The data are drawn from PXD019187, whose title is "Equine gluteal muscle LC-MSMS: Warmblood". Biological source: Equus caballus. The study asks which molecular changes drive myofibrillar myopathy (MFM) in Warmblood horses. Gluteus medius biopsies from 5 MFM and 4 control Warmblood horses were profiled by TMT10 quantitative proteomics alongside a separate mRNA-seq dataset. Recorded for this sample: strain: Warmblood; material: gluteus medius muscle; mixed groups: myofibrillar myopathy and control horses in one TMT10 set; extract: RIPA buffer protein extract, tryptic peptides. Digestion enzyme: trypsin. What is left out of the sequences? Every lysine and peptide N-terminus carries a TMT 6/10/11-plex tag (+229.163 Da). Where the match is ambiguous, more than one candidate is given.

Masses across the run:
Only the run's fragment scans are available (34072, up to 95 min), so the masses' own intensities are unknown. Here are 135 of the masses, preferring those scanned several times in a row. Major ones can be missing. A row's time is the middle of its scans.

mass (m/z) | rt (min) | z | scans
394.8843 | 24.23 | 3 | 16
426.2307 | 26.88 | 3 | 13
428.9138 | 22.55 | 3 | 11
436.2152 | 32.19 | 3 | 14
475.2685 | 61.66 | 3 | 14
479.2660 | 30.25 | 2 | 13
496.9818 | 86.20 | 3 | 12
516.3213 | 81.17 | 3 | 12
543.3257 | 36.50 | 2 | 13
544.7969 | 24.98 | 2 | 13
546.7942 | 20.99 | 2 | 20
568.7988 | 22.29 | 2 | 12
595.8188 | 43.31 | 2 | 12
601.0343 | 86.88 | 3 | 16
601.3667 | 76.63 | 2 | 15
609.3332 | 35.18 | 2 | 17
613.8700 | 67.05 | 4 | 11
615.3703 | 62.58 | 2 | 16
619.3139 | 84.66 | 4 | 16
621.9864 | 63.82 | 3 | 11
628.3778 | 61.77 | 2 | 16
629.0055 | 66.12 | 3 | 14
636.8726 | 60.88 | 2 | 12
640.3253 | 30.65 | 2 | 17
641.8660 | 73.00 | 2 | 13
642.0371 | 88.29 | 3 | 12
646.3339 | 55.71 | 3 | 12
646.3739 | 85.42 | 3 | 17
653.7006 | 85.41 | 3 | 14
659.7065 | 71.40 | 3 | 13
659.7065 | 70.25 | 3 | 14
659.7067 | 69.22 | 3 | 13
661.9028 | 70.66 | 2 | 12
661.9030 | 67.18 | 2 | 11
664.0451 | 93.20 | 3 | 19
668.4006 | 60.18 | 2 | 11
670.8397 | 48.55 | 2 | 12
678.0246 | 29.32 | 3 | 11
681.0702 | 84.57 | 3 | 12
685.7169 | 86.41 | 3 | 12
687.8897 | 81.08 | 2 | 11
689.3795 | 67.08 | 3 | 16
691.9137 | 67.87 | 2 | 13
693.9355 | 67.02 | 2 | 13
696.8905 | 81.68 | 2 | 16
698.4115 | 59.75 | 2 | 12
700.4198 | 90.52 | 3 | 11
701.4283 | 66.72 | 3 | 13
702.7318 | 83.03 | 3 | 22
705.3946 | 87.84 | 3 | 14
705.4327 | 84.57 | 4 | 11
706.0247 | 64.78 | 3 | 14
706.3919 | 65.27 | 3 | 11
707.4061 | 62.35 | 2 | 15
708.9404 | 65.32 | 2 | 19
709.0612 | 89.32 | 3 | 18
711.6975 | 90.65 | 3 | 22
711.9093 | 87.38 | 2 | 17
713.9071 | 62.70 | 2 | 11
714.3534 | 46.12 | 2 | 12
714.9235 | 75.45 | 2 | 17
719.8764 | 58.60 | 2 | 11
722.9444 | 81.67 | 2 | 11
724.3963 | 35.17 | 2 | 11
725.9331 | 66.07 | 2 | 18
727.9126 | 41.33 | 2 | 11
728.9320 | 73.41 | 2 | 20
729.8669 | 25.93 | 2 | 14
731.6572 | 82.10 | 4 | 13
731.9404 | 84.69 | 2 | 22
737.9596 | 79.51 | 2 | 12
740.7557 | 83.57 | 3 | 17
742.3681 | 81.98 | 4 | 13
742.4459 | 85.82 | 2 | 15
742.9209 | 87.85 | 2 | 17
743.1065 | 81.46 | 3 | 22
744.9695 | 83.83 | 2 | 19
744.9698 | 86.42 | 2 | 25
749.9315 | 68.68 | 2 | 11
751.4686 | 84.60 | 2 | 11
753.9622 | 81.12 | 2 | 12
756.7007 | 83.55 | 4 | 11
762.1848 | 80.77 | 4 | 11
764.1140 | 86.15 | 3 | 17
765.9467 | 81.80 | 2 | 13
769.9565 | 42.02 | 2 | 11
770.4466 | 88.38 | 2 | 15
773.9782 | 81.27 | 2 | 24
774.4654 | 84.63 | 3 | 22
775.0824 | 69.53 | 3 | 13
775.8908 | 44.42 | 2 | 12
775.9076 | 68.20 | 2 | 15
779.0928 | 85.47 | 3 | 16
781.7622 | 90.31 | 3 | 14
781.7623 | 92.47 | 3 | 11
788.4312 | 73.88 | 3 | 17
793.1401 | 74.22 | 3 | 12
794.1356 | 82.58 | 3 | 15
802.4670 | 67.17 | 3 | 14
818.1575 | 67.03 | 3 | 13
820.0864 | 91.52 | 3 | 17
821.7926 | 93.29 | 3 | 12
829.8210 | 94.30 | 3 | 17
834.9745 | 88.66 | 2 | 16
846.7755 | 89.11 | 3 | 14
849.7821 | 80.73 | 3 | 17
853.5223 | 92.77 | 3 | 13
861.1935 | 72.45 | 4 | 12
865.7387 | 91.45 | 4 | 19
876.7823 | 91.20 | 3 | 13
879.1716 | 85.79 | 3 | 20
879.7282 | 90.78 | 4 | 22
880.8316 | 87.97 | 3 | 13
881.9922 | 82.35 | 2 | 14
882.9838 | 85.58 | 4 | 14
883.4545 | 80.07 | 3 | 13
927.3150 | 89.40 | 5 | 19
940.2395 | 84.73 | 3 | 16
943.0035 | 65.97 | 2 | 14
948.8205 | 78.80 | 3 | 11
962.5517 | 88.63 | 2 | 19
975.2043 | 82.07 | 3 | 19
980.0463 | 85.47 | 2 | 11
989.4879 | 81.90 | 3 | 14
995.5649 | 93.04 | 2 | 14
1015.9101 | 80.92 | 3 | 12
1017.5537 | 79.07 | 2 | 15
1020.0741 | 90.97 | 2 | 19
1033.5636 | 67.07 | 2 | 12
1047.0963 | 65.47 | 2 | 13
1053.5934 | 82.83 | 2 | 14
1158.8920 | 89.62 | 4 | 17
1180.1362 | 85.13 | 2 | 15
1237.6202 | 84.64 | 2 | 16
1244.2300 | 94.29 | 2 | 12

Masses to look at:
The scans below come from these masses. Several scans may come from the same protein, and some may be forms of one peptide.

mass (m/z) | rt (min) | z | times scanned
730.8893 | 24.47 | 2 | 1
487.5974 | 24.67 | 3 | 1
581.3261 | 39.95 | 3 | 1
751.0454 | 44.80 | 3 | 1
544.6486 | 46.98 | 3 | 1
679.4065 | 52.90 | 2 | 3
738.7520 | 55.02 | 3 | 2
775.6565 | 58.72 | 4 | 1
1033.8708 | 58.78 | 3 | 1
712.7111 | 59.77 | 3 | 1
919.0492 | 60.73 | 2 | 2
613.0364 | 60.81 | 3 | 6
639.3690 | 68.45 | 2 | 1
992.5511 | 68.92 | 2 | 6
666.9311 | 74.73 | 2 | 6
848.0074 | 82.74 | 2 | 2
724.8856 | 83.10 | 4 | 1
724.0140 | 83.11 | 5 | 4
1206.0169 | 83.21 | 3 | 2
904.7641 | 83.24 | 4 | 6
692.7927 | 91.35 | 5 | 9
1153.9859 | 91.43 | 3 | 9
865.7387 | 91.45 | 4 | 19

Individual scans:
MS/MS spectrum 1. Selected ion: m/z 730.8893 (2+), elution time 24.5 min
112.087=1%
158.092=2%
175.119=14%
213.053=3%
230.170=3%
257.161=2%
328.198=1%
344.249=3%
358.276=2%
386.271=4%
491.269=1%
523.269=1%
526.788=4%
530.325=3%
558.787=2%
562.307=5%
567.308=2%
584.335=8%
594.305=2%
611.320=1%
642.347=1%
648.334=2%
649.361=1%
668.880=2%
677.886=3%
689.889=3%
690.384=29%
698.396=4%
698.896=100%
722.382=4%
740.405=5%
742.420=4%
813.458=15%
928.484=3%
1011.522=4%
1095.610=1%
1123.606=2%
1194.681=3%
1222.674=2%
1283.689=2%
Suggested sequence: RM[+15.9949]DAPASAAAVR
How sure: 0.99
Labelled peaks:
112.087=1% "Imm-R-NH3"
158.092=2% "y1-NH3"
175.119=14% "y1"
213.053=3% "?"
230.170=3% "tag ion"
257.161=2% "y2-NH3"
328.198=1% "y3-NH3"
344.249=3% "?"
358.276=2% "a1"
386.271=4% "b1"
491.269=1% "?"
523.269=1% "b8^2+"
526.788=4% "?"
530.325=3% "?"
558.787=2% "b9^2+"
562.307=5% "?"
567.308=2% "?"
584.335=8% "b3-CH4SO"
594.305=2% "b10^2+"
611.320=1% "?"
642.347=1% "?"
648.334=2% "b3"
649.361=1% "?"
668.880=2% "?"
677.886=3% "?"
689.889=3% "?"
690.384=29% "?"
698.396=4% "?"
698.896=100% "precursor-CH4SO^2+"
722.382=4% "precursor-NH3^2+"
740.405=5% "?"
742.420=4% "y8"
813.458=15% "y9"
928.484=3% "y10"
1011.522=4% "y11-CH4SO"
1095.610=1% "?"
1123.606=2% "b10-CH4SO"
1194.681=3% "?"
1222.674=2% "b11-CH4SO"
1283.689=2% "?"

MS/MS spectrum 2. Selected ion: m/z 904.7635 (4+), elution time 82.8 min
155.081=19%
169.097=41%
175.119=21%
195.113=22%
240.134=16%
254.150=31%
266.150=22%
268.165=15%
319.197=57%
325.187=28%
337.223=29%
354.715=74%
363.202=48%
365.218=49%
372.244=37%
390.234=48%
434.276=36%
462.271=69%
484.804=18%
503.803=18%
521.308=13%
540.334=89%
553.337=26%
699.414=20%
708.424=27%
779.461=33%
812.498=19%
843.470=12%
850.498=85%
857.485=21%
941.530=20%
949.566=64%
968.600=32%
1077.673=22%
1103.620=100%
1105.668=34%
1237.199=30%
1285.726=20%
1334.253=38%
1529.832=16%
Suggested sequence: AAPAPAAAVPPPAVPGVAPVPTGVFTDIPISNIRR
How sure: 0.90
Labelled peaks:
155.081=19% "internal PG"
169.097=41% "internal AP"
175.119=21% "y1"
195.113=22% "internal PP"
240.134=16% "internal APA"
254.150=31% "internal VPG"
266.150=22% "internal PAP"
268.165=15% "internal AVP"
319.197=57% "?"
325.187=28% "internal AVPG"
337.223=29% "?"
354.715=74% "?"
363.202=48% "internal PPPA"
365.218=49% "internal AVPP"
372.244=37% "b2"
390.234=48% "?"
434.276=36% "?"
462.271=69% "internal PPPAV"
484.804=18% "y8^2+"
503.803=18% "?"
521.308=13% "internal PAVPGV"
540.334=89% "b4"
553.337=26% "?"
699.414=20% "?"
708.424=27% "b6"
779.461=33% "b7"
812.498=19% "?"
843.470=12% "y15^2+"
850.498=85% "b8"
857.485=21% "y25^3+"
941.530=20% "y17^2+"
949.566=64% "b9"
968.600=32% "y8"
1077.673=22% "?"
1103.620=100% "y21^2+"
1105.668=34% "?"
1237.199=30% "y24^2+"
1285.726=20% "y25^2+"
1334.253=38% "y26^2+"
1529.832=16% "?"

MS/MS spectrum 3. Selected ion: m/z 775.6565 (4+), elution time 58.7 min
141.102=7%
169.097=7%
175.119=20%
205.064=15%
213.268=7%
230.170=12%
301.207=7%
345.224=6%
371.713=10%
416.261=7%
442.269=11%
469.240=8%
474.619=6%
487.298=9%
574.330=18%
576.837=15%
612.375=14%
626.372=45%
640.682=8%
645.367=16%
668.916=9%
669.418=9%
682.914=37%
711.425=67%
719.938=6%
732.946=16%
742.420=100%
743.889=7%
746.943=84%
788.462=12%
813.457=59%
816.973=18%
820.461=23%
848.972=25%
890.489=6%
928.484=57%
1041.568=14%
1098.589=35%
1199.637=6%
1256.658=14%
Suggested sequence: AAAGAGVRPATVLGAM[+15.9949]GM[+15.9949]GTGLDAPASAAAVR
How sure: 0.99
Labelled peaks:
141.102=7% "internal PA-CO"
169.097=7% "internal PA"
175.119=20% "y1"
205.064=15% "internal M[+15.9949]G"
213.268=7% "?"
230.170=12% "tag ion"
301.207=7% "b1"
345.224=6% "y3"
371.713=10% "y8^2+"
416.261=7% "y4"
442.269=11% "b8^2+"
469.240=8% "internal PASAAA"
474.619=6% "?"
487.298=9% "y5"
574.330=18% "y6"
576.837=15% "b11^2+"
612.375=14% "?"
626.372=45% "b12^2+"
640.682=8% "?"
645.367=16% "y7"
668.916=9% "?"
669.418=9% "?"
682.914=37% "b13^2+"
711.425=67% "b14^2+"
719.938=6% "?"
732.946=16% "?"
742.420=100% "y8"
743.889=7% "?"
746.943=84% "b15^2+"
788.462=12% "?"
813.457=59% "y9"
816.973=18% "?"
820.461=23% "b16^2+"
848.972=25% "b17^2+"
890.489=6% "?"
928.484=57% "y10"
1041.568=14% "y11"
1098.589=35% "y12"
1199.637=6% "y13"
1256.658=14% "y14"

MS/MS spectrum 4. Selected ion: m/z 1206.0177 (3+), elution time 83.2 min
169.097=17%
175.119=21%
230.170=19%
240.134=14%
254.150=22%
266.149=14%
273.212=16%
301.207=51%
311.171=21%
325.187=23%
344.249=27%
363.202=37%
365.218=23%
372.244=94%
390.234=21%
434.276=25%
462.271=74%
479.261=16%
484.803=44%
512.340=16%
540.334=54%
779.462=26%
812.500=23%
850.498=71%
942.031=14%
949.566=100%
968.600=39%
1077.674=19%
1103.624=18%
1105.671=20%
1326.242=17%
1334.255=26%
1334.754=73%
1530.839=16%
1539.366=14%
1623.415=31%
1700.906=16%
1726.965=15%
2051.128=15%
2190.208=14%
Same neutral mass as scan 2, in a different charge state and at about the same time. Recurring here: that scan's b7, b8, b9, y1, y8, y8^2+, y21^2+ and y26^2+.
Suggested sequence: AAPAPAAAVPPPAVPGVAPVPTGVFTDIPISNIRR
How sure: 0.90
Labelled peaks:
169.097=17% "internal AP"
175.119=21% "y1"
230.170=19% "tag ion"
240.134=14% "internal APA"
254.150=22% "internal VPG"
266.149=14% "internal PAP"
273.212=16% "a1"
301.207=51% "b1"
311.171=21% "internal APAA"
325.187=23% "internal AVPG"
344.249=27% "a2"
363.202=37% "internal PPPA"
365.218=23% "internal AVPP"
372.244=94% "b2"
390.234=21% "?"
434.276=25% "?"
462.271=74% "internal PPPAV"
479.261=16% "internal PAPAAA"
484.803=44% "y8^2+"
512.340=16% "a4"
540.334=54% "b4"
779.462=26% "b7"
812.500=23% "?"
850.498=71% "b8"
942.031=14% "?"
949.566=100% "b9"
968.600=39% "y8"
1077.674=19% "?"
1103.624=18% "y21^2+"
1105.671=20% "?"
1326.242=17% "?"
1334.255=26% "y26^2+"
1334.754=73% "y26^2+ isotope"
1530.839=16% "?"
1539.366=14% "?"
1623.415=31% "?"
1700.906=16% "?"
1726.965=15% "?"
2051.128=15% "?"
2190.208=14% "?"

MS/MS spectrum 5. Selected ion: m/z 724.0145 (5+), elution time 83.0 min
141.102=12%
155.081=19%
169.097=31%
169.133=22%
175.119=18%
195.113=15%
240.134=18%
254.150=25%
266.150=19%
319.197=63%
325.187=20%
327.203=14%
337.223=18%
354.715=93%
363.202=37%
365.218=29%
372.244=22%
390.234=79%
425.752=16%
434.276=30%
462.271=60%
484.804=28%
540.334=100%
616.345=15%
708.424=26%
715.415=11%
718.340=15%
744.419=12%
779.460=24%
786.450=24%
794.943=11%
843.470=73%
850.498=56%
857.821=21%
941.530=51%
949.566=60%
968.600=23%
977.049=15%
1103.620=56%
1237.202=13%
Same neutral mass as scan 4, in a different charge state and at about the same time. Shared peaks include scan 4's b4, b7, b8, b9, y1, y8, y8^2+ and y21^2+.
Suggested sequence: AAPAPAAAVPPPAVPGVAPVPTGVFTDIPISNIRR
How sure: 0.90
Labelled peaks:
141.102=12% "internal AP-CO"
155.081=19% "internal PG"
169.097=31% "internal AP"
169.133=22% "?"
175.119=18% "y1"
195.113=15% "internal PP"
240.134=18% "internal APA"
254.150=25% "internal VPG"
266.150=19% "internal PAP"
319.197=63% "?"
325.187=20% "internal AVPG"
327.203=14% "?"
337.223=18% "?"
354.715=93% "?"
363.202=37% "internal PPPA"
365.218=29% "internal AVPP"
372.244=22% "b2"
390.234=79% "?"
425.752=16% "?"
434.276=30% "?"
462.271=60% "internal PPPAV"
484.804=28% "y8^2+"
540.334=100% "b4"
616.345=15% "?"
708.424=26% "b6"
715.415=11% "?"
718.340=15% "?"
744.419=12% "y13^2+"
779.460=24% "b7"
786.450=24% "?"
794.943=11% "y14^2+"
843.470=73% "y15^2+"
850.498=56% "b8"
857.821=21% "?"
941.530=51% "y17^2+"
949.566=60% "b9"
968.600=23% "y8"
977.049=15% "y18^2+"
1103.620=56% "y21^2+"
1237.202=13% "y24^2+"

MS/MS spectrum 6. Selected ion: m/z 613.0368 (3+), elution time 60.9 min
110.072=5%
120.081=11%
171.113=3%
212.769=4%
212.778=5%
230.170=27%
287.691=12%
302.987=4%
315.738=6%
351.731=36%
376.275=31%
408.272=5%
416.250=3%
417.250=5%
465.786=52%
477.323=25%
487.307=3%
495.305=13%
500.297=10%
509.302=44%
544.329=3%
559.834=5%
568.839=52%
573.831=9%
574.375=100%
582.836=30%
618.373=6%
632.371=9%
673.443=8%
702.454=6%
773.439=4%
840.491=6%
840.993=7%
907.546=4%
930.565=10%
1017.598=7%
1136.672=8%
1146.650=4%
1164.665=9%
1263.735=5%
Suggested sequence: KDIDSFVPTK
How sure: 0.99
Labelled peaks:
110.072=5% "?"
120.081=11% "Imm-F"
171.113=3% "?"
212.769=4% "?"
212.778=5% "?"
230.170=27% "tag ion"
287.691=12% "y3^2+"
302.987=4% "?"
315.738=6% "?"
351.731=36% "b2^2+"
376.275=31% "y1"
408.272=5% "b3^2+"
416.250=3% "?"
417.250=5% "?"
465.786=52% "b4^2+"
477.323=25% "y2"
487.307=3% "?"
495.305=13% "?"
500.297=10% "b5-H2O^2+"
509.302=44% "b5^2+"
544.329=3% "?"
559.834=5% "?"
568.839=52% "?"
573.831=9% "b6-H2O^2+"
574.375=100% "y3"
582.836=30% "b6^2+"
618.373=6% "?"
632.371=9% "b7^2+"
673.443=8% "y4"
702.454=6% "b2"
773.439=4% "?"
840.491=6% "?"
840.993=7% "?"
907.546=4% "y6"
930.565=10% "b4"
1017.598=7% "b5"
1136.672=8% "a6"
1146.650=4% "b6-H2O"
1164.665=9% "b6"
1263.735=5% "b7"

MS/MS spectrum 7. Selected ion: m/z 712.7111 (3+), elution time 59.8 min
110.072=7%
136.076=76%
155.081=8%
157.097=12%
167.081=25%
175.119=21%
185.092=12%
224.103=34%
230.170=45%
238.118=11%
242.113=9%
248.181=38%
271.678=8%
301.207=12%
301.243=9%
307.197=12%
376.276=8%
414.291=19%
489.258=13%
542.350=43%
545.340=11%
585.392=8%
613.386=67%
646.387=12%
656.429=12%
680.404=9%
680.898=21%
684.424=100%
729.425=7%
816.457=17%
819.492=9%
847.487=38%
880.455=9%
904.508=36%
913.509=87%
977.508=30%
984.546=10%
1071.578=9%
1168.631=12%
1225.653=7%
Suggested sequence: ALQAAYGPSAPSM[+15.9949]TSAVLR
How sure: 0.99
Labelled peaks:
110.072=7% "?"
136.076=76% "Imm-Y"
155.081=8% "internal GP"
157.097=12% "internal PS-CO"
167.081=25% "internal PS-H2O"
175.119=21% "y1"
185.092=12% "internal PS"
224.103=34% "internal GPS-H2O"
230.170=45% "tag ion"
238.118=11% "?"
242.113=9% "internal GPS"
248.181=38% "?"
271.678=8% "?"
301.207=12% "b1"
301.243=9% "?"
307.197=12% "?"
376.276=8% "?"
414.291=19% "b2"
489.258=13% "y9^2+"
542.350=43% "b3"
545.340=11% "y5"
585.392=8% "a4"
613.386=67% "b4"
646.387=12% "y6"
656.429=12% "a5"
680.404=9% "?"
680.898=21% "?"
684.424=100% "b5"
729.425=7% "y7-CH4SO"
816.457=17% "y8-CH4SO"
819.492=9% "a6"
847.487=38% "b6"
880.455=9% "y8"
904.508=36% "b7"
913.509=87% "y9-CH4SO"
977.508=30% "y9"
984.546=10% "y10-CH4SO"
1071.578=9% "y11-CH4SO"
1168.631=12% "y12-CH4SO"
1225.653=7% "y13-CH4SO"

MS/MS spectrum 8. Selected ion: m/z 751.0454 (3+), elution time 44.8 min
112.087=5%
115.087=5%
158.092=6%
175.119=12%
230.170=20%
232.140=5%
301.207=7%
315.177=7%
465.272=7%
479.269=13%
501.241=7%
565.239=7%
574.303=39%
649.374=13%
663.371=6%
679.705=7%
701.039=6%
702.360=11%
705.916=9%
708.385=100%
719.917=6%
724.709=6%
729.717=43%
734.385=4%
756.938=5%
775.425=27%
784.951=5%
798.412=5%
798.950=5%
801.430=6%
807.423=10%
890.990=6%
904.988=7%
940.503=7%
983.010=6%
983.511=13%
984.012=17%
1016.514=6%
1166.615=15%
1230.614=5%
Suggested sequence: AASDAGVRPATVLGTM[+15.9949]EM[+15.9949]GR
How sure: 0.99
Labelled peaks:
112.087=5% "Imm-R-NH3"
115.087=5% "?"
158.092=6% "y1-NH3"
175.119=12% "y1"
230.170=20% "tag ion"
232.140=5% "y2"
301.207=7% "b1"
315.177=7% "y3-CH4SO"
465.272=7% "?"
479.269=13% "b8^2+"
501.241=7% "?"
565.239=7% "?"
574.303=39% "b4"
649.374=13% "?"
663.371=6% "b12^2+"
679.705=7% "?"
701.039=6% "?"
702.360=11% "b6"
705.916=9% "?"
708.385=100% "?"
719.917=6% "b13^2+"
724.709=6% "?"
729.717=43% "precursor-CH4SO^3+"
734.385=4% "?"
756.938=5% "?"
775.425=27% "?"
784.951=5% "?"
798.412=5% "?"
798.950=5% "b15^2+"
801.430=6% "b7"
807.423=10% "?"
890.990=6% "?"
904.988=7% "?"
940.503=7% "b8-NH3"
983.010=6% "?"
983.511=13% "?"
984.012=17% "?"
1016.514=6% "?"
1166.615=15% "?"
1230.614=5% "y12-CH4SO"

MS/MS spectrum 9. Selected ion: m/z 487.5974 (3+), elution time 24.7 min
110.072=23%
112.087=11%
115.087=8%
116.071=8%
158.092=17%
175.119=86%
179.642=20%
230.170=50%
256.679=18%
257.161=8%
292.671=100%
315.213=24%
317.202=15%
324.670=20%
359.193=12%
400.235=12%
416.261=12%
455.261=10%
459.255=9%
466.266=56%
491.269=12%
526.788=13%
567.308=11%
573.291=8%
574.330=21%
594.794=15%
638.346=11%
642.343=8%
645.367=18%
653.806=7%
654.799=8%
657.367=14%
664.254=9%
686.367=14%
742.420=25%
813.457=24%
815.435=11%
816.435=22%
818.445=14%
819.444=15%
Same neutral mass as scan 1, in a different charge state and at about the same time. Recurring here: scan 1's y1, y8 and y9.
Suggested sequence: RM[+15.9949]DAPASAAAVR
How sure: 0.99
Labelled peaks:
110.072=23% "?"
112.087=11% "Imm-R-NH3"
115.087=8% "?"
116.071=8% "?"
158.092=17% "y1-NH3"
175.119=86% "y1"
179.642=20% "?"
230.170=50% "tag ion"
256.679=18% "?"
257.161=8% "y2-NH3"
292.671=100% "?"
315.213=24% "?"
317.202=15% "?"
324.670=20% "b3^2+"
359.193=12% "?"
400.235=12% "?"
416.261=12% "y4"
455.261=10% "?"
459.255=9% "?"
466.266=56% "precursor-CH4SO^3+"
491.269=12% "?"
526.788=13% "?"
567.308=11% "?"
573.291=8% "?"
574.330=21% "y6"
594.794=15% "?"
638.346=11% "?"
642.343=8% "?"
645.367=18% "y7"
653.806=7% "?"
654.799=8% "?"
657.367=14% "?"
664.254=9% "?"
686.367=14% "?"
742.420=25% "y8"
813.457=24% "y9"
815.435=11% "?"
816.435=22% "?"
818.445=14% "?"
819.444=15% "?"

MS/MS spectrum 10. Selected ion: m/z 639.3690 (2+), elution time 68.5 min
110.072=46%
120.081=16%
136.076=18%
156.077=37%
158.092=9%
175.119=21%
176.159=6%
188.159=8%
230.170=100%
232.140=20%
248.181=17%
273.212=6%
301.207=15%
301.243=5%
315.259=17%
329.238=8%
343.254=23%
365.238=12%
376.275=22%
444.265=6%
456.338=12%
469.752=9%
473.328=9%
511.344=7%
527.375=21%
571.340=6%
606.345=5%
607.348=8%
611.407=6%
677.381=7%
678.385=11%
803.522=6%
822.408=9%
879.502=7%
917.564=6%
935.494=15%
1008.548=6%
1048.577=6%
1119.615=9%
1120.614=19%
Suggested sequence: LLALYNEGR
How sure: 0.99
Labelled peaks:
110.072=46% "?"
120.081=16% "?"
136.076=18% "Imm-Y"
156.077=37% "?"
158.092=9% "y1-NH3"
175.119=21% "y1"
176.159=6% "?"
188.159=8% "?"
230.170=100% "tag ion"
232.140=20% "y2"
248.181=17% "?"
273.212=6% "?"
301.207=15% "?"
301.243=5% "?"
315.259=17% "a1"
329.238=8% "?"
343.254=23% "b1"
365.238=12% "?"
376.275=22% "?"
444.265=6% "?"
456.338=12% "b2"
469.752=9% "?"
473.328=9% "?"
511.344=7% "?"
527.375=21% "b3"
571.340=6% "?"
606.345=5% "?"
607.348=8% "?"
611.407=6% "?"
677.381=7% "?"
678.385=11% "?"
803.522=6% "b5"
822.408=9% "y7"
879.502=7% "?"
917.564=6% "b6"
935.494=15% "y8"
1008.548=6% "?"
1048.577=6% "?"
1119.615=9% "?"
1120.614=19% "?"

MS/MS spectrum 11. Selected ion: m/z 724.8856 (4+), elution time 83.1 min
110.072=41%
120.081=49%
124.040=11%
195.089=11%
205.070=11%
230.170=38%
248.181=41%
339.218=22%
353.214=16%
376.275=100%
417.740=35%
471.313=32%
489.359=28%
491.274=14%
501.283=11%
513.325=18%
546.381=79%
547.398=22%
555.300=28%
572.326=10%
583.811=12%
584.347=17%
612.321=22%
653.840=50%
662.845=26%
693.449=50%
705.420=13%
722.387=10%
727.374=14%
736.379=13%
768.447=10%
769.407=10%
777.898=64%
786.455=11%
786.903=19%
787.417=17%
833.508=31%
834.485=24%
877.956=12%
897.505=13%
Suggested sequence: LQPHEFQGGTFTISNLGM[+15.9949]FGIK
How sure: 0.99
Labelled peaks:
110.072=41% "Imm-H"
120.081=49% "Imm-F"
124.040=11% "?"
195.089=11% "?"
205.070=11% "?"
230.170=38% "tag ion"
248.181=41% "?"
339.218=22% "?"
353.214=16% "b4^2+"
376.275=100% "y1"
417.740=35% "b5^2+"
471.313=32% "b2"
489.359=28% "y2"
491.274=14% "b6^2+"
501.283=11% "?"
513.325=18% "?"
546.381=79% "y3"
547.398=22% "?"
555.300=28% "b7^2+"
572.326=10% "?"
583.811=12% "b8^2+"
584.347=17% "?"
612.321=22% "b9^2+"
653.840=50% "b10-H2O^2+"
662.845=26% "b10^2+"
693.449=50% "y4"
705.420=13% "b4"
722.387=10% "?"
727.374=14% "b11-H2O^2+"
736.379=13% "b11^2+"
768.447=10% "?"
769.407=10% "?"
777.898=64% "b12-H2O^2+"
786.455=11% "?"
786.903=19% "b12^2+"
787.417=17% "?"
833.508=31% "y6-CH4SO"
834.485=24% "?"
877.956=12% "b14-H2O^2+"
897.505=13% "y6"

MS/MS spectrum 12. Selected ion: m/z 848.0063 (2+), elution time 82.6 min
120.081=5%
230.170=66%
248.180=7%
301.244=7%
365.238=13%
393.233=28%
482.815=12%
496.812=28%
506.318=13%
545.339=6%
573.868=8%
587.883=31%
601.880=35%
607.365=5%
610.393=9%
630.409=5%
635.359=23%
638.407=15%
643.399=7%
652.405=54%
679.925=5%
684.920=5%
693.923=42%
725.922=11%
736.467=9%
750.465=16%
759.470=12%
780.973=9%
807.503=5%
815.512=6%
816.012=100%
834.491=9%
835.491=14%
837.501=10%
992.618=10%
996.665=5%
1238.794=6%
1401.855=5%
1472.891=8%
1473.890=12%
Suggested sequence: YLEKPITM[+15.9949]LL
How sure: 0.99
Labelled peaks:
120.081=5% "?"
230.170=66% "tag ion"
248.180=7% "?"
301.244=7% "?"
365.238=13% "a1"
393.233=28% "b1"
482.815=12% "?"
496.812=28% "?"
506.318=13% "b2"
545.339=6% "b5^2+"
573.868=8% "?"
587.883=31% "?"
601.880=35% "b6^2+"
607.365=5% "a3"
610.393=9% "?"
630.409=5% "?"
635.359=23% "b3"
638.407=15% "?"
643.399=7% "b7-H2O^2+"
652.405=54% "b7^2+"
679.925=5% "?"
684.920=5% "?"
693.923=42% "?"
725.922=11% "b8^2+"
736.467=9% "?"
750.465=16% "?"
759.470=12% "?"
780.973=9% "?"
807.503=5% "?"
815.512=6% "?"
816.012=100% "precursor-CH4SO^2+"
834.491=9% "?"
835.491=14% "?"
837.501=10% "?"
992.618=10% "b4"
996.665=5% "y7-CH4SO"
1238.794=6% "y9-CH4SO"
1401.855=5% "?"
1472.891=8% "?"
1473.890=12% "?"

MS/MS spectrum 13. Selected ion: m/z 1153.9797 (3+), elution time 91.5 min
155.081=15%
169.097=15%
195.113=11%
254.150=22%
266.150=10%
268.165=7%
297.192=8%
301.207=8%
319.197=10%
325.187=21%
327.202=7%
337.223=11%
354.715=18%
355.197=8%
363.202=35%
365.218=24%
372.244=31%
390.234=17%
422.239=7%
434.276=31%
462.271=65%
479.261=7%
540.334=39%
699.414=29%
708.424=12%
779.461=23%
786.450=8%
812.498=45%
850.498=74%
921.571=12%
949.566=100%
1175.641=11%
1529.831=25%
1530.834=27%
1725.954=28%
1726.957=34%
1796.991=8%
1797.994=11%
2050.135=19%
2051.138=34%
Compared with scan 2, the neutral mass is about 156.11 Da lighter. Shared peaks include that scan's b2, b4, b6, b7, b8 and b9. Moved by the same mass: that scan's y8 to 812.50 (y7 here).
Suggested sequence: AAPAPAAAVPPPAVPGVAPVPTGVFTDIPISNIR
How sure: 0.90
Labelled peaks:
155.081=15% "internal PG"
169.097=15% "internal AP"
195.113=11% "internal PP"
254.150=22% "internal VPG"
266.150=10% "internal PAP"
268.165=7% "internal AVP"
297.192=8% "?"
301.207=8% "b1"
319.197=10% "?"
325.187=21% "internal AVPG"
327.202=7% "?"
337.223=11% "?"
354.715=18% "?"
355.197=8% "internal VPTG"
363.202=35% "internal PPPA"
365.218=24% "internal AVPP"
372.244=31% "b2"
390.234=17% "?"
422.239=7% "internal PAVPG"
434.276=31% "?"
462.271=65% "internal PPPAV"
479.261=7% "internal PAPAAA"
540.334=39% "b4"
699.414=29% "y6"
708.424=12% "b6"
779.461=23% "b7"
786.450=8% "?"
812.498=45% "y7"
850.498=74% "b8"
921.571=12% "a9"
949.566=100% "b9"
1175.641=11% "y10"
1529.831=25% "y14"
1530.834=27% "y14 isotope"
1725.954=28% "y16"
1726.957=34% "y16 isotope"
1796.991=8% "y17"
1797.994=11% "y17 isotope"
2050.135=19% "y20"
2051.138=34% "y20 isotope"

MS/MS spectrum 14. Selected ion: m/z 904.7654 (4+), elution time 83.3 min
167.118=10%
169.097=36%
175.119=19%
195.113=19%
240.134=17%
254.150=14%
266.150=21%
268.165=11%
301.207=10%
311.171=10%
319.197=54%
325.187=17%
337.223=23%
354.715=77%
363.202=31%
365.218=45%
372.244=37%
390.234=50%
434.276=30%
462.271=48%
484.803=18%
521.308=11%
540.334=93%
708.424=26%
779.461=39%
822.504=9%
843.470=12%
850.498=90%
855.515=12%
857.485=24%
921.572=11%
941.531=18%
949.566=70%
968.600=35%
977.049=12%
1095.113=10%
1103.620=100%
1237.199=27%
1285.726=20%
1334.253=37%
Same neutral mass as scan 4, at another charge and at about the same time. Shared peaks include scan 4's b7, b8, b9, y1, y8, y8^2+, y21^2+ and y26^2+.
Suggested sequence: AAPAPAAAVPPPAVPGVAPVPTGVFTDIPISNIRR
How sure: 0.90
Labelled peaks:
167.118=10% "internal PP-CO"
169.097=36% "internal AP"
175.119=19% "y1"
195.113=19% "internal PP"
240.134=17% "internal APA"
254.150=14% "internal VPG"
266.150=21% "internal PAP"
268.165=11% "internal AVP"
301.207=10% "b1"
311.171=10% "internal APAA"
319.197=54% "?"
325.187=17% "internal AVPG"
337.223=23% "?"
354.715=77% "?"
363.202=31% "internal PPPA"
365.218=45% "internal AVPP"
372.244=37% "b2"
390.234=50% "?"
434.276=30% "?"
462.271=48% "internal PPPAV"
484.803=18% "y8^2+"
521.308=11% "internal PAVPGV"
540.334=93% "b4"
708.424=26% "b6"
779.461=39% "b7"
822.504=9% "a8"
843.470=12% "y15^2+"
850.498=90% "b8"
855.515=12% "y7"
857.485=24% "y25^3+"
921.572=11% "a9"
941.531=18% "y17^2+"
949.566=70% "b9"
968.600=35% "y8"
977.049=12% "y18^2+"
1095.113=10% "y21-NH3^2+"
1103.620=100% "y21^2+"
1237.199=27% "y24^2+"
1285.726=20% "y25^2+"
1334.253=37% "y26^2+"

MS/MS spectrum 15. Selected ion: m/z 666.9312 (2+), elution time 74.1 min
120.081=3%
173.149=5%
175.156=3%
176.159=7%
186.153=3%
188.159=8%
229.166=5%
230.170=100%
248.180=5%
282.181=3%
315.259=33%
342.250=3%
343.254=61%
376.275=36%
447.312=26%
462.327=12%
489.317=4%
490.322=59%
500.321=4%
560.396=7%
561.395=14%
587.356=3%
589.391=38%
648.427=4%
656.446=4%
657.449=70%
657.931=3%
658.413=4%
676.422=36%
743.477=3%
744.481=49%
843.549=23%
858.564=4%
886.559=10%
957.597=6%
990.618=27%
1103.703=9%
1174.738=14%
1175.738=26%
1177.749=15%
Suggested sequence: LFVSPLAK
How sure: 0.99
Labelled peaks:
120.081=3% "Imm-F"
173.149=5% "?"
175.156=3% "?"
176.159=7% "?"
186.153=3% "?"
188.159=8% "?"
229.166=5% "?"
230.170=100% "tag ion"
248.180=5% "?"
282.181=3% "internal PLA"
315.259=33% "a1"
342.250=3% "?"
343.254=61% "b1"
376.275=36% "y1"
447.312=26% "y2"
462.327=12% "a2"
489.317=4% "?"
490.322=59% "b2"
500.321=4% "?"
560.396=7% "y3"
561.395=14% "a3"
587.356=3% "?"
589.391=38% "b3"
648.427=4% "a4"
656.446=4% "?"
657.449=70% "y4"
657.931=3% "precursor-H2O^2+"
658.413=4% "?"
676.422=36% "b4"
743.477=3% "?"
744.481=49% "y5"
843.549=23% "y6"
858.564=4% "a6"
886.559=10% "b6"
957.597=6% "b7"
990.618=27% "y7"
1103.703=9% "?"
1174.738=14% "?"
1175.738=26% "?"
1177.749=15% "?"

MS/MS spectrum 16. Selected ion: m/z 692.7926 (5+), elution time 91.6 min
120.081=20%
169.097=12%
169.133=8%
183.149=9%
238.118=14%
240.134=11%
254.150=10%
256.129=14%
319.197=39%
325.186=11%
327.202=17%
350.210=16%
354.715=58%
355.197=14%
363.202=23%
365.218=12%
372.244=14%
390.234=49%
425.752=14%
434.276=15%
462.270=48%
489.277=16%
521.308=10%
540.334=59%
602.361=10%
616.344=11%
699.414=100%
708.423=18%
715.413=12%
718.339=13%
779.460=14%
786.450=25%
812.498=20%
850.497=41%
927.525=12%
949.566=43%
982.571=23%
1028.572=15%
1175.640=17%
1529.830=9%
Same neutral mass as scan 13, in a different charge state and at about the same time. Recurring here: that scan's b6, b7, b8, b9, y6, y7, y10 and y14.
Suggested sequence: AAPAPAAAVPPPAVPGVAPVPTGVFTDIPISNIR
How sure: 0.90
Labelled peaks:
120.081=20% "Imm-F"
169.097=12% "internal AP"
169.133=8% "?"
183.149=9% "?"
238.118=14% "internal PTG-H2O"
240.134=11% "internal APA"
254.150=10% "internal VPG"
256.129=14% "internal PTG"
319.197=39% "?"
325.186=11% "internal AVPG"
327.202=17% "?"
350.210=16% "y6^2+"
354.715=58% "?"
355.197=14% "internal VPTG"
363.202=23% "internal PPPA"
365.218=12% "internal AVPP"
372.244=14% "b2"
390.234=49% "?"
425.752=14% "?"
434.276=15% "?"
462.270=48% "internal PPPAV"
489.277=16% "y4"
521.308=10% "internal PAVPGV"
540.334=59% "b4"
602.361=10% "y5"
616.344=11% "?"
699.414=100% "y6"
708.423=18% "b6"
715.413=12% "?"
718.339=13% "?"
779.460=14% "b7"
786.450=25% "?"
812.498=20% "y7"
850.497=41% "b8"
927.525=12% "y8"
949.566=43% "b9"
982.571=23% "?"
1028.572=15% "y9"
1175.640=17% "y10"
1529.830=9% "y14"

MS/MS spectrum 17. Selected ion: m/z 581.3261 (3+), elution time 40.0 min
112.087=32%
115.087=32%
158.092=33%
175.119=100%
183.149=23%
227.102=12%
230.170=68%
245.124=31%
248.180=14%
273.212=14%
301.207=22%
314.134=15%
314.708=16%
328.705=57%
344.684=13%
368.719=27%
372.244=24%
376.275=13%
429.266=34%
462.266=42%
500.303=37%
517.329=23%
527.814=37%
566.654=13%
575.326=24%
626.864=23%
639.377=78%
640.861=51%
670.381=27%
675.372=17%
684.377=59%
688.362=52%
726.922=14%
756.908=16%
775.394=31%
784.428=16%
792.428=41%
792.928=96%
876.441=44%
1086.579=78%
Suggested sequence: AAGARPLTSPESLSR
How sure: 0.99
Labelled peaks:
112.087=32% "Imm-R-NH3"
115.087=32% "?"
158.092=33% "y1-NH3"
175.119=100% "y1"
183.149=23% "?"
227.102=12% "internal PE"
230.170=68% "tag ion"
245.124=31% "y2-NH3"
248.180=14% "?"
273.212=14% "a1"
301.207=22% "b1"
314.134=15% "internal SPE"
314.708=16% "?"
328.705=57% "b5^2+"
344.684=13% "y6^2+"
368.719=27% "b6-NH3^2+"
372.244=24% "b2"
376.275=13% "?"
429.266=34% "b3"
462.266=42% "y4"
500.303=37% "b4"
517.329=23% "?"
527.814=37% "b9^2+"
566.654=13% "?"
575.326=24% "precursor-H2O^3+"
626.864=23% "?"
639.377=78% "b5-NH3"
640.861=51% "b11^2+"
670.381=27% "?"
675.372=17% "b12-H2O^2+"
684.377=59% "b12^2+"
688.362=52% "y6"
726.922=14% "?"
756.908=16% "?"
775.394=31% "y7"
784.428=16% "b14^2+"
792.428=41% "?"
792.928=96% "?"
876.441=44% "y8"
1086.579=78% "y10"

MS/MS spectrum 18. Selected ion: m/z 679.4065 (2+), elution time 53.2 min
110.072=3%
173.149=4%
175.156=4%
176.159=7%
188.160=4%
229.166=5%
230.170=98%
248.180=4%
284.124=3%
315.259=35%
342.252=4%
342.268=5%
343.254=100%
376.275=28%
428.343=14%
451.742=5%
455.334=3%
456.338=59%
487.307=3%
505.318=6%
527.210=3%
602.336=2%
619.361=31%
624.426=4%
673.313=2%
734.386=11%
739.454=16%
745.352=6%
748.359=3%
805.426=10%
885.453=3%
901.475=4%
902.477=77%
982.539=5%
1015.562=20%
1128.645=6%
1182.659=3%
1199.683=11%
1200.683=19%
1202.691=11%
Suggested sequence: LLPADNEK
How sure: 0.99
Labelled peaks:
110.072=3% "?"
173.149=4% "?"
175.156=4% "?"
176.159=7% "?"
188.160=4% "?"
229.166=5% "?"
230.170=98% "tag ion"
248.180=4% "?"
284.124=3% "internal PAD"
315.259=35% "a1"
342.252=4% "?"
342.268=5% "?"
343.254=100% "b1"
376.275=28% "y1"
428.343=14% "a2"
451.742=5% "y6^2+"
455.334=3% "?"
456.338=59% "b2"
487.307=3% "y2-H2O"
505.318=6% "y2"
527.210=3% "internal PADNE"
602.336=2% "y3-NH3"
619.361=31% "y3"
624.426=4% "b4"
673.313=2% "?"
734.386=11% "y4"
739.454=16% "b5"
745.352=6% "?"
748.359=3% "?"
805.426=10% "y5"
885.453=3% "y6-NH3"
901.475=4% "?"
902.477=77% "y6"
982.539=5% "b7"
1015.562=20% "y7"
1128.645=6% "?"
1182.659=3% "?"
1199.683=11% "?"
1200.683=19% "?"
1202.691=11% "?"

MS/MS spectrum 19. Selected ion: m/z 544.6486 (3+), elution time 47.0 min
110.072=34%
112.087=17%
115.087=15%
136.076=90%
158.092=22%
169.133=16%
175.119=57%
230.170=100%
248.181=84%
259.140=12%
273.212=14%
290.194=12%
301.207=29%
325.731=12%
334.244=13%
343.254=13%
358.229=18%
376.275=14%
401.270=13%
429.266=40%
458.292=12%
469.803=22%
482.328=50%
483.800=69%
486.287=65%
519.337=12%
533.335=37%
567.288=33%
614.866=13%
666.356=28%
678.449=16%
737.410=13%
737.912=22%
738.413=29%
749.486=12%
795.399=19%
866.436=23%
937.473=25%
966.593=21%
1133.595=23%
Suggested sequence: LRPVAAEVYQTR
How sure: 0.99
Labelled peaks:
110.072=34% "?"
112.087=17% "Imm-R-NH3"
115.087=15% "?"
136.076=90% "Imm-Y"
158.092=22% "y1-NH3"
169.133=16% "?"
175.119=57% "y1"
230.170=100% "tag ion"
248.181=84% "?"
259.140=12% "y2-NH3"
273.212=14% "?"
290.194=12% "b3-NH3^2+"
301.207=29% "?"
325.731=12% "?"
334.244=13% "?"
343.254=13% "b1"
358.229=18% "?"
376.275=14% "?"
401.270=13% "?"
429.266=40% "?"
458.292=12% "?"
469.803=22% "?"
482.328=50% "b2-NH3"
483.800=69% "b7^2+"
486.287=65% "?"
519.337=12% "?"
533.335=37% "b8^2+"
567.288=33% "y4"
614.866=13% "b9^2+"
666.356=28% "y5"
678.449=16% "b4-NH3"
737.410=13% "?"
737.912=22% "?"
738.413=29% "?"
749.486=12% "b5-NH3"
795.399=19% "y6"
866.436=23% "y7"
937.473=25% "y8"
966.593=21% "b7"
1133.595=23% "y10"

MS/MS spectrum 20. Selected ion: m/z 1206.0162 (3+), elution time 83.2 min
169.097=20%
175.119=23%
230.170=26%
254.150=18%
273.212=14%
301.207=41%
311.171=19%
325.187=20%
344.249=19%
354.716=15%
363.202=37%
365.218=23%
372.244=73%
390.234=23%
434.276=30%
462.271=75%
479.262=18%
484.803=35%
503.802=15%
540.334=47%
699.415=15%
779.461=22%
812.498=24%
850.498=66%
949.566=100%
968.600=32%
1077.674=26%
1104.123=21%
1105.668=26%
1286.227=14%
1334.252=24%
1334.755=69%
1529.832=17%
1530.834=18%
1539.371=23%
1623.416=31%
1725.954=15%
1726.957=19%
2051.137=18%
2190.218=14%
Same neutral mass as scan 2, at another charge and at about the same time. The peaks in common include that scan's b4, b7, b8, b9, y1, y8, y8^2+ and y26^2+.
Suggested sequence: AAPAPAAAVPPPAVPGVAPVPTGVFTDIPISNIRR
How sure: 0.60
Labelled peaks:
169.097=20% "internal AP"
175.119=23% "y1"
230.170=26% "tag ion"
254.150=18% "internal VPG"
273.212=14% "a1"
301.207=41% "b1"
311.171=19% "internal APAA"
325.187=20% "internal AVPG"
344.249=19% "a2"
354.716=15% "?"
363.202=37% "internal PPPA"
365.218=23% "internal AVPP"
372.244=73% "b2"
390.234=23% "?"
434.276=30% "?"
462.271=75% "internal PPPAV"
479.262=18% "internal PAPAAA"
484.803=35% "y8^2+"
503.802=15% "?"
540.334=47% "b4"
699.415=15% "?"
779.461=22% "b7"
812.498=24% "?"
850.498=66% "b8"
949.566=100% "b9"
968.600=32% "y8"
1077.674=26% "?"
1104.123=21% "?"
1105.668=26% "?"
1286.227=14% "?"
1334.252=24% "y26^2+"
1334.755=69% "y26^2+ isotope"
1529.832=17% "?"
1530.834=18% "?"
1539.371=23% "?"
1623.416=31% "?"
1725.954=15% "?"
1726.957=19% "?"
2051.137=18% "?"
2190.218=14% "?"

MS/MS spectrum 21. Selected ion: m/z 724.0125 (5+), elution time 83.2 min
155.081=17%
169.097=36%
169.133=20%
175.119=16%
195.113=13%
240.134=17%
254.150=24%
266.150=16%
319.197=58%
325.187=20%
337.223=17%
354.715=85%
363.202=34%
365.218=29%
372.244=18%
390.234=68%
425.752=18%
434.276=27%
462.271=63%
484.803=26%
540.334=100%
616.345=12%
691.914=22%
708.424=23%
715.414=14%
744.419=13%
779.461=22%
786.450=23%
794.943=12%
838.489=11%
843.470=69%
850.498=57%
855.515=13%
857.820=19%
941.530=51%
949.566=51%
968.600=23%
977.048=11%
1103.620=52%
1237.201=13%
The same neutral mass as scan 2, at another charge and at about the same time. The peaks in common include that scan's b9, y1, y8, y8^2+, y15^2+, y17^2+, y21^2+ and y24^2+.
Suggested sequence: AAPAPAAAVPPPAVPGVAPVPTGVFTDIPISNIRR
How sure: 0.90
Labelled peaks:
155.081=17% "internal PG"
169.097=36% "internal AP"
169.133=20% "?"
175.119=16% "y1"
195.113=13% "internal PP"
240.134=17% "internal APA"
254.150=24% "internal VPG"
266.150=16% "internal PAP"
319.197=58% "?"
325.187=20% "internal AVPG"
337.223=17% "?"
354.715=85% "?"
363.202=34% "internal PPPA"
365.218=29% "internal AVPP"
372.244=18% "b2"
390.234=68% "?"
425.752=18% "?"
434.276=27% "?"
462.271=63% "internal PPPAV"
484.803=26% "y8^2+"
540.334=100% "b4"
616.345=12% "?"
691.914=22% "?"
708.424=23% "b6"
715.414=14% "?"
744.419=13% "y13^2+"
779.461=22% "b7"
786.450=23% "?"
794.943=12% "y14^2+"
838.489=11% "y7-NH3"
843.470=69% "y15^2+"
850.498=57% "b8"
855.515=13% "y7"
857.820=19% "?"
941.530=51% "y17^2+"
949.566=51% "b9"
968.600=23% "y8"
977.048=11% "y18^2+"
1103.620=52% "y21^2+"
1237.201=13% "y24^2+"

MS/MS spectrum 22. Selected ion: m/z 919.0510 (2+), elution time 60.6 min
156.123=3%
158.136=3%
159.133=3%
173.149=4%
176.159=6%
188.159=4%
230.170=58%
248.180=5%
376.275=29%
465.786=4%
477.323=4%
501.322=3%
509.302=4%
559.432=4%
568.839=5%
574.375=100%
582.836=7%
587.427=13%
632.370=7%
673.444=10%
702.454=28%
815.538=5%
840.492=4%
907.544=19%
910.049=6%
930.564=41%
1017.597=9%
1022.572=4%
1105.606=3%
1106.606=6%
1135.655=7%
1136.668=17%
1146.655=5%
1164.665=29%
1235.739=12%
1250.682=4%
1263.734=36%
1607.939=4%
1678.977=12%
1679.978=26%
The same neutral mass as scan 6, in a different charge state and at about the same time. The peaks in common include that scan's b6^2+, b7, b7^2+, y1, y2, y3, y4 and y6.
Suggested sequence: KDIDSFVPTK
How sure: 0.99
Labelled peaks:
156.123=3% "?"
158.136=3% "?"
159.133=3% "?"
173.149=4% "?"
176.159=6% "?"
188.159=4% "?"
230.170=58% "tag ion"
248.180=5% "?"
376.275=29% "y1"
465.786=4% "?"
477.323=4% "y2"
501.322=3% "?"
509.302=4% "b5^2+"
559.432=4% "a1"
568.839=5% "?"
574.375=100% "y3"
582.836=7% "b6^2+"
587.427=13% "b1"
632.370=7% "b7^2+"
673.444=10% "y4"
702.454=28% "b2"
815.538=5% "b3"
840.492=4% "?"
907.544=19% "y6"
910.049=6% "precursor-H2O^2+"
930.564=41% "b4"
1017.597=9% "b5"
1022.572=4% "y7"
1105.606=3% "?"
1106.606=6% "?"
1135.655=7% "y8"
1136.668=17% "a6"
1146.655=5% "b6-H2O"
1164.665=29% "b6"
1235.739=12% "a7"
1250.682=4% "y9"
1263.734=36% "b7"
1607.939=4% "?"
1678.977=12% "?"
1679.978=26% "?"

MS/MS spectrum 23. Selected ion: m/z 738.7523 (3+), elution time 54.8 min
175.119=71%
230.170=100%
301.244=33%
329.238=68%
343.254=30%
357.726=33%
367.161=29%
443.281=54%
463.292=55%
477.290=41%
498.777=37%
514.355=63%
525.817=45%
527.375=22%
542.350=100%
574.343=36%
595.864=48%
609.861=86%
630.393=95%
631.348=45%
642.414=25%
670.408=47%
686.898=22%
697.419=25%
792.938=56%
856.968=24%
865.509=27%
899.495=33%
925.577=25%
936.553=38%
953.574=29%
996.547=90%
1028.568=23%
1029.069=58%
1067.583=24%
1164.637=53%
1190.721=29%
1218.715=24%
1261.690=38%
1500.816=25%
Suggested sequence: LQSRPAAPPAPGPDQLTLR
How sure: 0.99
Labelled peaks:
175.119=71% "y1"
230.170=100% "tag ion"
301.244=33% "?"
329.238=68% "?"
343.254=30% "b1"
357.726=33% "b4^2+"
367.161=29% "internal PGPD"
443.281=54% "?"
463.292=55% "?"
477.290=41% "b7^2+"
498.777=37% "y9^2+"
514.355=63% "?"
525.817=45% "b8^2+"
527.375=22% "?"
542.350=100% "?"
574.343=36% "b9^2+"
595.864=48% "?"
609.861=86% "b10^2+"
630.393=95% "y5"
631.348=45% "y12^2+"
642.414=25% "?"
670.408=47% "?"
686.898=22% "b12^2+"
697.419=25% "b4-NH3"
792.938=56% "b14^2+"
856.968=24% "b15^2+"
865.509=27% "b6-NH3"
899.495=33% "y8"
925.577=25% "a7"
936.553=38% "b7-NH3"
953.574=29% "b7"
996.547=90% "y9"
1028.568=23% "?"
1029.069=58% "?"
1067.583=24% "y10"
1164.637=53% "y11"
1190.721=29% "a10"
1218.715=24% "b10"
1261.690=38% "y12"
1500.816=25% "y15"

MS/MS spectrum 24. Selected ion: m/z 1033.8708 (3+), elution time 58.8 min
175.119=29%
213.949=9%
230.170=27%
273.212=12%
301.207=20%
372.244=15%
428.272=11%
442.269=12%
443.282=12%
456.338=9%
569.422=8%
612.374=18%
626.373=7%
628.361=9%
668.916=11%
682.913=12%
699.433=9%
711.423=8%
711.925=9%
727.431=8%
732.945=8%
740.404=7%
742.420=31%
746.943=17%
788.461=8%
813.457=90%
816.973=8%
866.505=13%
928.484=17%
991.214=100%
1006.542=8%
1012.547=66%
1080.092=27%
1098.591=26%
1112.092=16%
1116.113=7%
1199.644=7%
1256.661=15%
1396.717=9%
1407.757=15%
The same neutral mass as scan 3, in a different charge state and at about the same time. Shared peaks include that scan's b15^2+, y1, y8, y9, y10, y12, y13 and y14.
Suggested sequence: AAAGAGVRPATVLGAM[+15.9949]GM[+15.9949]GTGLDAPASAAAVR
How sure: 0.99
Labelled peaks:
175.119=29% "y1"
213.949=9% "?"
230.170=27% "tag ion"
273.212=12% "a1"
301.207=20% "b1"
372.244=15% "b2"
428.272=11% "?"
442.269=12% "b8^2+"
443.282=12% "b3"
456.338=9% "?"
569.422=8% "?"
612.374=18% "?"
626.373=7% "b12^2+"
628.361=9% "b6"
668.916=11% "?"
682.913=12% "b13^2+"
699.433=9% "a7"
711.423=8% "b14^2+"
711.925=9% "b14^2+ isotope"
727.431=8% "b7"
732.945=8% "?"
740.404=7% "?"
742.420=31% "y8"
746.943=17% "b15^2+"
788.461=8% "?"
813.457=90% "y9"
816.973=8% "?"
866.505=13% "b8-NH3"
928.484=17% "y10"
991.214=100% "?"
1006.542=8% "?"
1012.547=66% "precursor-CH4SO^3+"
1080.092=27% "?"
1098.591=26% "y12"
1112.092=16% "?"
1116.113=7% "?"
1199.644=7% "y13"
1256.661=15% "y14"
1396.717=9% "y16-CH4SO"
1407.757=15% "?"

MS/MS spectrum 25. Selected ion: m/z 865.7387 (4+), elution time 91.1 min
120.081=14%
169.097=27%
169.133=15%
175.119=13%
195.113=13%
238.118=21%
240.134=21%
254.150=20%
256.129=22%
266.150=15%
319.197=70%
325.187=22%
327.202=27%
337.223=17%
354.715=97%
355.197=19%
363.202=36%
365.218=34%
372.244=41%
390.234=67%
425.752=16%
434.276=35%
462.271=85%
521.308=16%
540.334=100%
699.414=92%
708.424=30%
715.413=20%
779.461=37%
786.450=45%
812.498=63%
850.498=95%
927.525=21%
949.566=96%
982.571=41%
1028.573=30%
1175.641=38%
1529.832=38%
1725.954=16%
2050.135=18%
The same neutral mass as scan 16, at another charge. The peaks in common include that scan's b8, b9, y6, y7, y8, y9, y10 and y14.
Suggested sequence: AAPAPAAAVPPPAVPGVAPVPTGVFTDIPISNIR
How sure: 0.90
Labelled peaks:
120.081=14% "Imm-F"
169.097=27% "internal AP"
169.133=15% "?"
175.119=13% "y1"
195.113=13% "internal PP"
238.118=21% "internal PTG-H2O"
240.134=21% "internal APA"
254.150=20% "internal VPG"
256.129=22% "internal PTG"
266.150=15% "internal PAP"
319.197=70% "?"
325.187=22% "internal AVPG"
327.202=27% "?"
337.223=17% "?"
354.715=97% "?"
355.197=19% "internal VPTG"
363.202=36% "internal PPPA"
365.218=34% "internal AVPP"
372.244=41% "b2"
390.234=67% "?"
425.752=16% "?"
434.276=35% "?"
462.271=85% "internal PPPAV"
521.308=16% "internal PAVPGV"
540.334=100% "b4"
699.414=92% "y6"
708.424=30% "b6"
715.413=20% "?"
779.461=37% "b7"
786.450=45% "?"
812.498=63% "y7"
850.498=95% "b8"
927.525=21% "y8"
949.566=96% "b9"
982.571=41% "?"
1028.573=30% "y9"
1175.641=38% "y10"
1529.832=38% "y14"
1725.954=16% "y16"
2050.135=18% "y20"

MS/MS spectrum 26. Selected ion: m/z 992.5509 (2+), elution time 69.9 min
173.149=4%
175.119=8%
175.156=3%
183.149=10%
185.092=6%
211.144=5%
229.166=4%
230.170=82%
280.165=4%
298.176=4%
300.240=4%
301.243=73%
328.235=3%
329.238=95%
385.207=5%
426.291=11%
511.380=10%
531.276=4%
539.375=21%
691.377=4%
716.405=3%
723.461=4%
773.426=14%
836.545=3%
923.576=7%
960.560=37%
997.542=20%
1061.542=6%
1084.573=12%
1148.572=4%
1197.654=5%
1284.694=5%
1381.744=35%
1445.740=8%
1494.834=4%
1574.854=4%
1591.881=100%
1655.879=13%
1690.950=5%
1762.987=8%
Suggested sequence: VPLPSLSPTM[+15.9949]QAGTIAR
How sure: 0.99
Labelled peaks:
173.149=4% "?"
175.119=8% "y1"
175.156=3% "?"
183.149=10% "internal PL-CO"
185.092=6% "internal PS"
211.144=5% "internal PL"
229.166=4% "?"
230.170=82% "tag ion"
280.165=4% "internal LPS-H2O"
298.176=4% "internal LPS"
300.240=4% "?"
301.243=73% "a1"
328.235=3% "?"
329.238=95% "b1"
385.207=5% "internal PSLS"
426.291=11% "b2"
511.380=10% "a3"
531.276=4% "y10^2+"
539.375=21% "b3"
691.377=4% "?"
716.405=3% "y7"
723.461=4% "b5"
773.426=14% "?"
836.545=3% "b6"
923.576=7% "b7"
960.560=37% "precursor-CH4SO^2+"
997.542=20% "y10-CH4SO"
1061.542=6% "y10"
1084.573=12% "y11-CH4SO"
1148.572=4% "y11"
1197.654=5% "y12-CH4SO"
1284.694=5% "y13-CH4SO"
1381.744=35% "y14-CH4SO"
1445.740=8% "y14"
1494.834=4% "y15-CH4SO"
1574.854=4% "?"
1591.881=100% "y16-CH4SO"
1655.879=13% "y16"
1690.950=5% "?"
1762.987=8% "?"

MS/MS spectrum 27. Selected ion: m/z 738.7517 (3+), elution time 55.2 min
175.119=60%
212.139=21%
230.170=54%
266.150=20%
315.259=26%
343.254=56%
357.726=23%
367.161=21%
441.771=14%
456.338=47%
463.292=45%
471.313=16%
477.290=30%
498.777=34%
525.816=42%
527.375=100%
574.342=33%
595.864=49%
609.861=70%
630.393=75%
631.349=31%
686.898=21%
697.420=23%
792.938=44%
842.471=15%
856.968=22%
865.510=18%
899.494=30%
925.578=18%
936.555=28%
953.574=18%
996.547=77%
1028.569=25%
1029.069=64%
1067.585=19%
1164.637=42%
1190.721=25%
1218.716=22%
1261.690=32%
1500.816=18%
Same precursor as scan 23 and at about the same time. Recurring here: scan 23's y8, y9, y9^2+, y10, y11, y12, y12^2+ and y15.
Suggested sequence: LQSRPAAPPAPGPDQLTLR
How sure: 0.99
Labelled peaks:
175.119=60% "y1"
212.139=21% "?"
230.170=54% "tag ion"
266.150=20% "internal APP"
315.259=26% "a1"
343.254=56% "b1"
357.726=23% "b4^2+"
367.161=21% "internal PGPD"
441.771=14% "b6^2+"
456.338=47% "?"
463.292=45% "?"
471.313=16% "b2"
477.290=30% "b7^2+"
498.777=34% "y9^2+"
525.816=42% "b8^2+"
527.375=100% "?"
574.342=33% "b9^2+"
595.864=49% "?"
609.861=70% "b10^2+"
630.393=75% "y5"
631.349=31% "y12^2+"
686.898=21% "b12^2+"
697.420=23% "b4-NH3"
792.938=44% "b14^2+"
842.471=15% "y7"
856.968=22% "b15^2+"
865.510=18% "b6-NH3"
899.494=30% "y8"
925.578=18% "a7"
936.555=28% "b7-NH3"
953.574=18% "b7"
996.547=77% "y9"
1028.569=25% "?"
1029.069=64% "?"
1067.585=19% "y10"
1164.637=42% "y11"
1190.721=25% "a10"
1218.716=22% "b10"
1261.690=32% "y12"
1500.816=18% "y15"

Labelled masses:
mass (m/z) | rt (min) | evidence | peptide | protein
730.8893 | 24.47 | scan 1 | RM[+15.9949]DAPASAAAVR | NADP-dependent oxidoreductase domain-containing protein (A0A9L0T605)
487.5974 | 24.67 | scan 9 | RM[+15.9949]DAPASAAAVR | NADP-dependent oxidoreductase domain-containing protein (A0A9L0T605)
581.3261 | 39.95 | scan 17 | AAGARPLTSPESLSR | BAG6
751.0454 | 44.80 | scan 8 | AASDAGVRPATVLGTM[+15.9949]EM[+15.9949]GR | NADP-dependent oxidoreductase domain-containing protein (A0A9L0T605)
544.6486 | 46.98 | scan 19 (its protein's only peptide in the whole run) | LRPVAAEVYQTR | LTF (rests on one peptide)
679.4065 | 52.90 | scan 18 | LLPADNEK | DLAT
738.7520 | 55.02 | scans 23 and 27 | LQSRPAAPPAPGPDQLTLR | VAT1
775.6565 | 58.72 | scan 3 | AAAGAGVRPATVLGAM[+15.9949]GM[+15.9949]GTGLDAPASAAAVR | a variant or close relative of NADP-dependent oxidoreductase domain-containing protein (A0A9L0T605)
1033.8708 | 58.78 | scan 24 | AAAGAGVRPATVLGAM[+15.9949]GM[+15.9949]GTGLDAPASAAAVR | a variant or close relative of NADP-dependent oxidoreductase domain-containing protein (A0A9L0T605)
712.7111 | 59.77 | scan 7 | ALQAAYGPSAPSM[+15.9949]TSAVLR | NADP-dependent oxidoreductase domain-containing protein (A0A9L0T605)
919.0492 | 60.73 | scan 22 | KDIDSFVPTK | DLAT
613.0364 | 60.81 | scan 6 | KDIDSFVPTK | DLAT
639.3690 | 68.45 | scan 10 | LLALYNEGR | VAT1
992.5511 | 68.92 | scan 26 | VPLPSLSPTM[+15.9949]QAGTIAR | DLAT
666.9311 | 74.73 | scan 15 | LFVSPLAK | DLAT
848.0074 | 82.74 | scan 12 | YLEKPITM[+15.9949]LL | DLAT
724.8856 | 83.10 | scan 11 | LQPHEFQGGTFTISNLGM[+15.9949]FGIK | DLAT
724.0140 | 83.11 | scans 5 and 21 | AAPAPAAAVPPPAVPGVAPVPTGVFTDIPISNIRR | DLAT
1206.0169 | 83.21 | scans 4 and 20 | AAPAPAAAVPPPAVPGVAPVPTGVFTDIPISNIRR | DLAT
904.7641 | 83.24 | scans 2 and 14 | AAPAPAAAVPPPAVPGVAPVPTGVFTDIPISNIRR | DLAT
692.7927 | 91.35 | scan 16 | AAPAPAAAVPPPAVPGVAPVPTGVFTDIPISNIR | DLAT
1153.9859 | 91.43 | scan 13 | AAPAPAAAVPPPAVPGVAPVPTGVFTDIPISNIR | DLAT
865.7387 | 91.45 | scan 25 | AAPAPAAAVPPPAVPGVAPVPTGVFTDIPISNIR | DLAT

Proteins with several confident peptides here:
- Scans 1, 3, 7, 8, 9 and 24: 4 peptides of NADP-dependent oxidoreductase domain-containing protein (A0A9L0T605) or of its close relatives.
- Scans 2, 4, 5, 6, 11, 12, 13, 14, 15, 16, 18, 21, 22, 25 and 26: 8 peptides of Acetyltransferase component of pyruvate dehydrogenase complex (DLAT, A0A9L0TBB9). These scans cover residues 94-110, 370-377, 402-446, 569-590, 613-620 and 654-663 of its 663 residues. Scan 20 may belong here too.
- Scans 10, 23 and 27: 2 peptides of Synaptic vesicle membrane protein VAT-1 homolog (VAT1, F6XC16). These scans cover residues 71-89 and 352-360 of its 422 residues.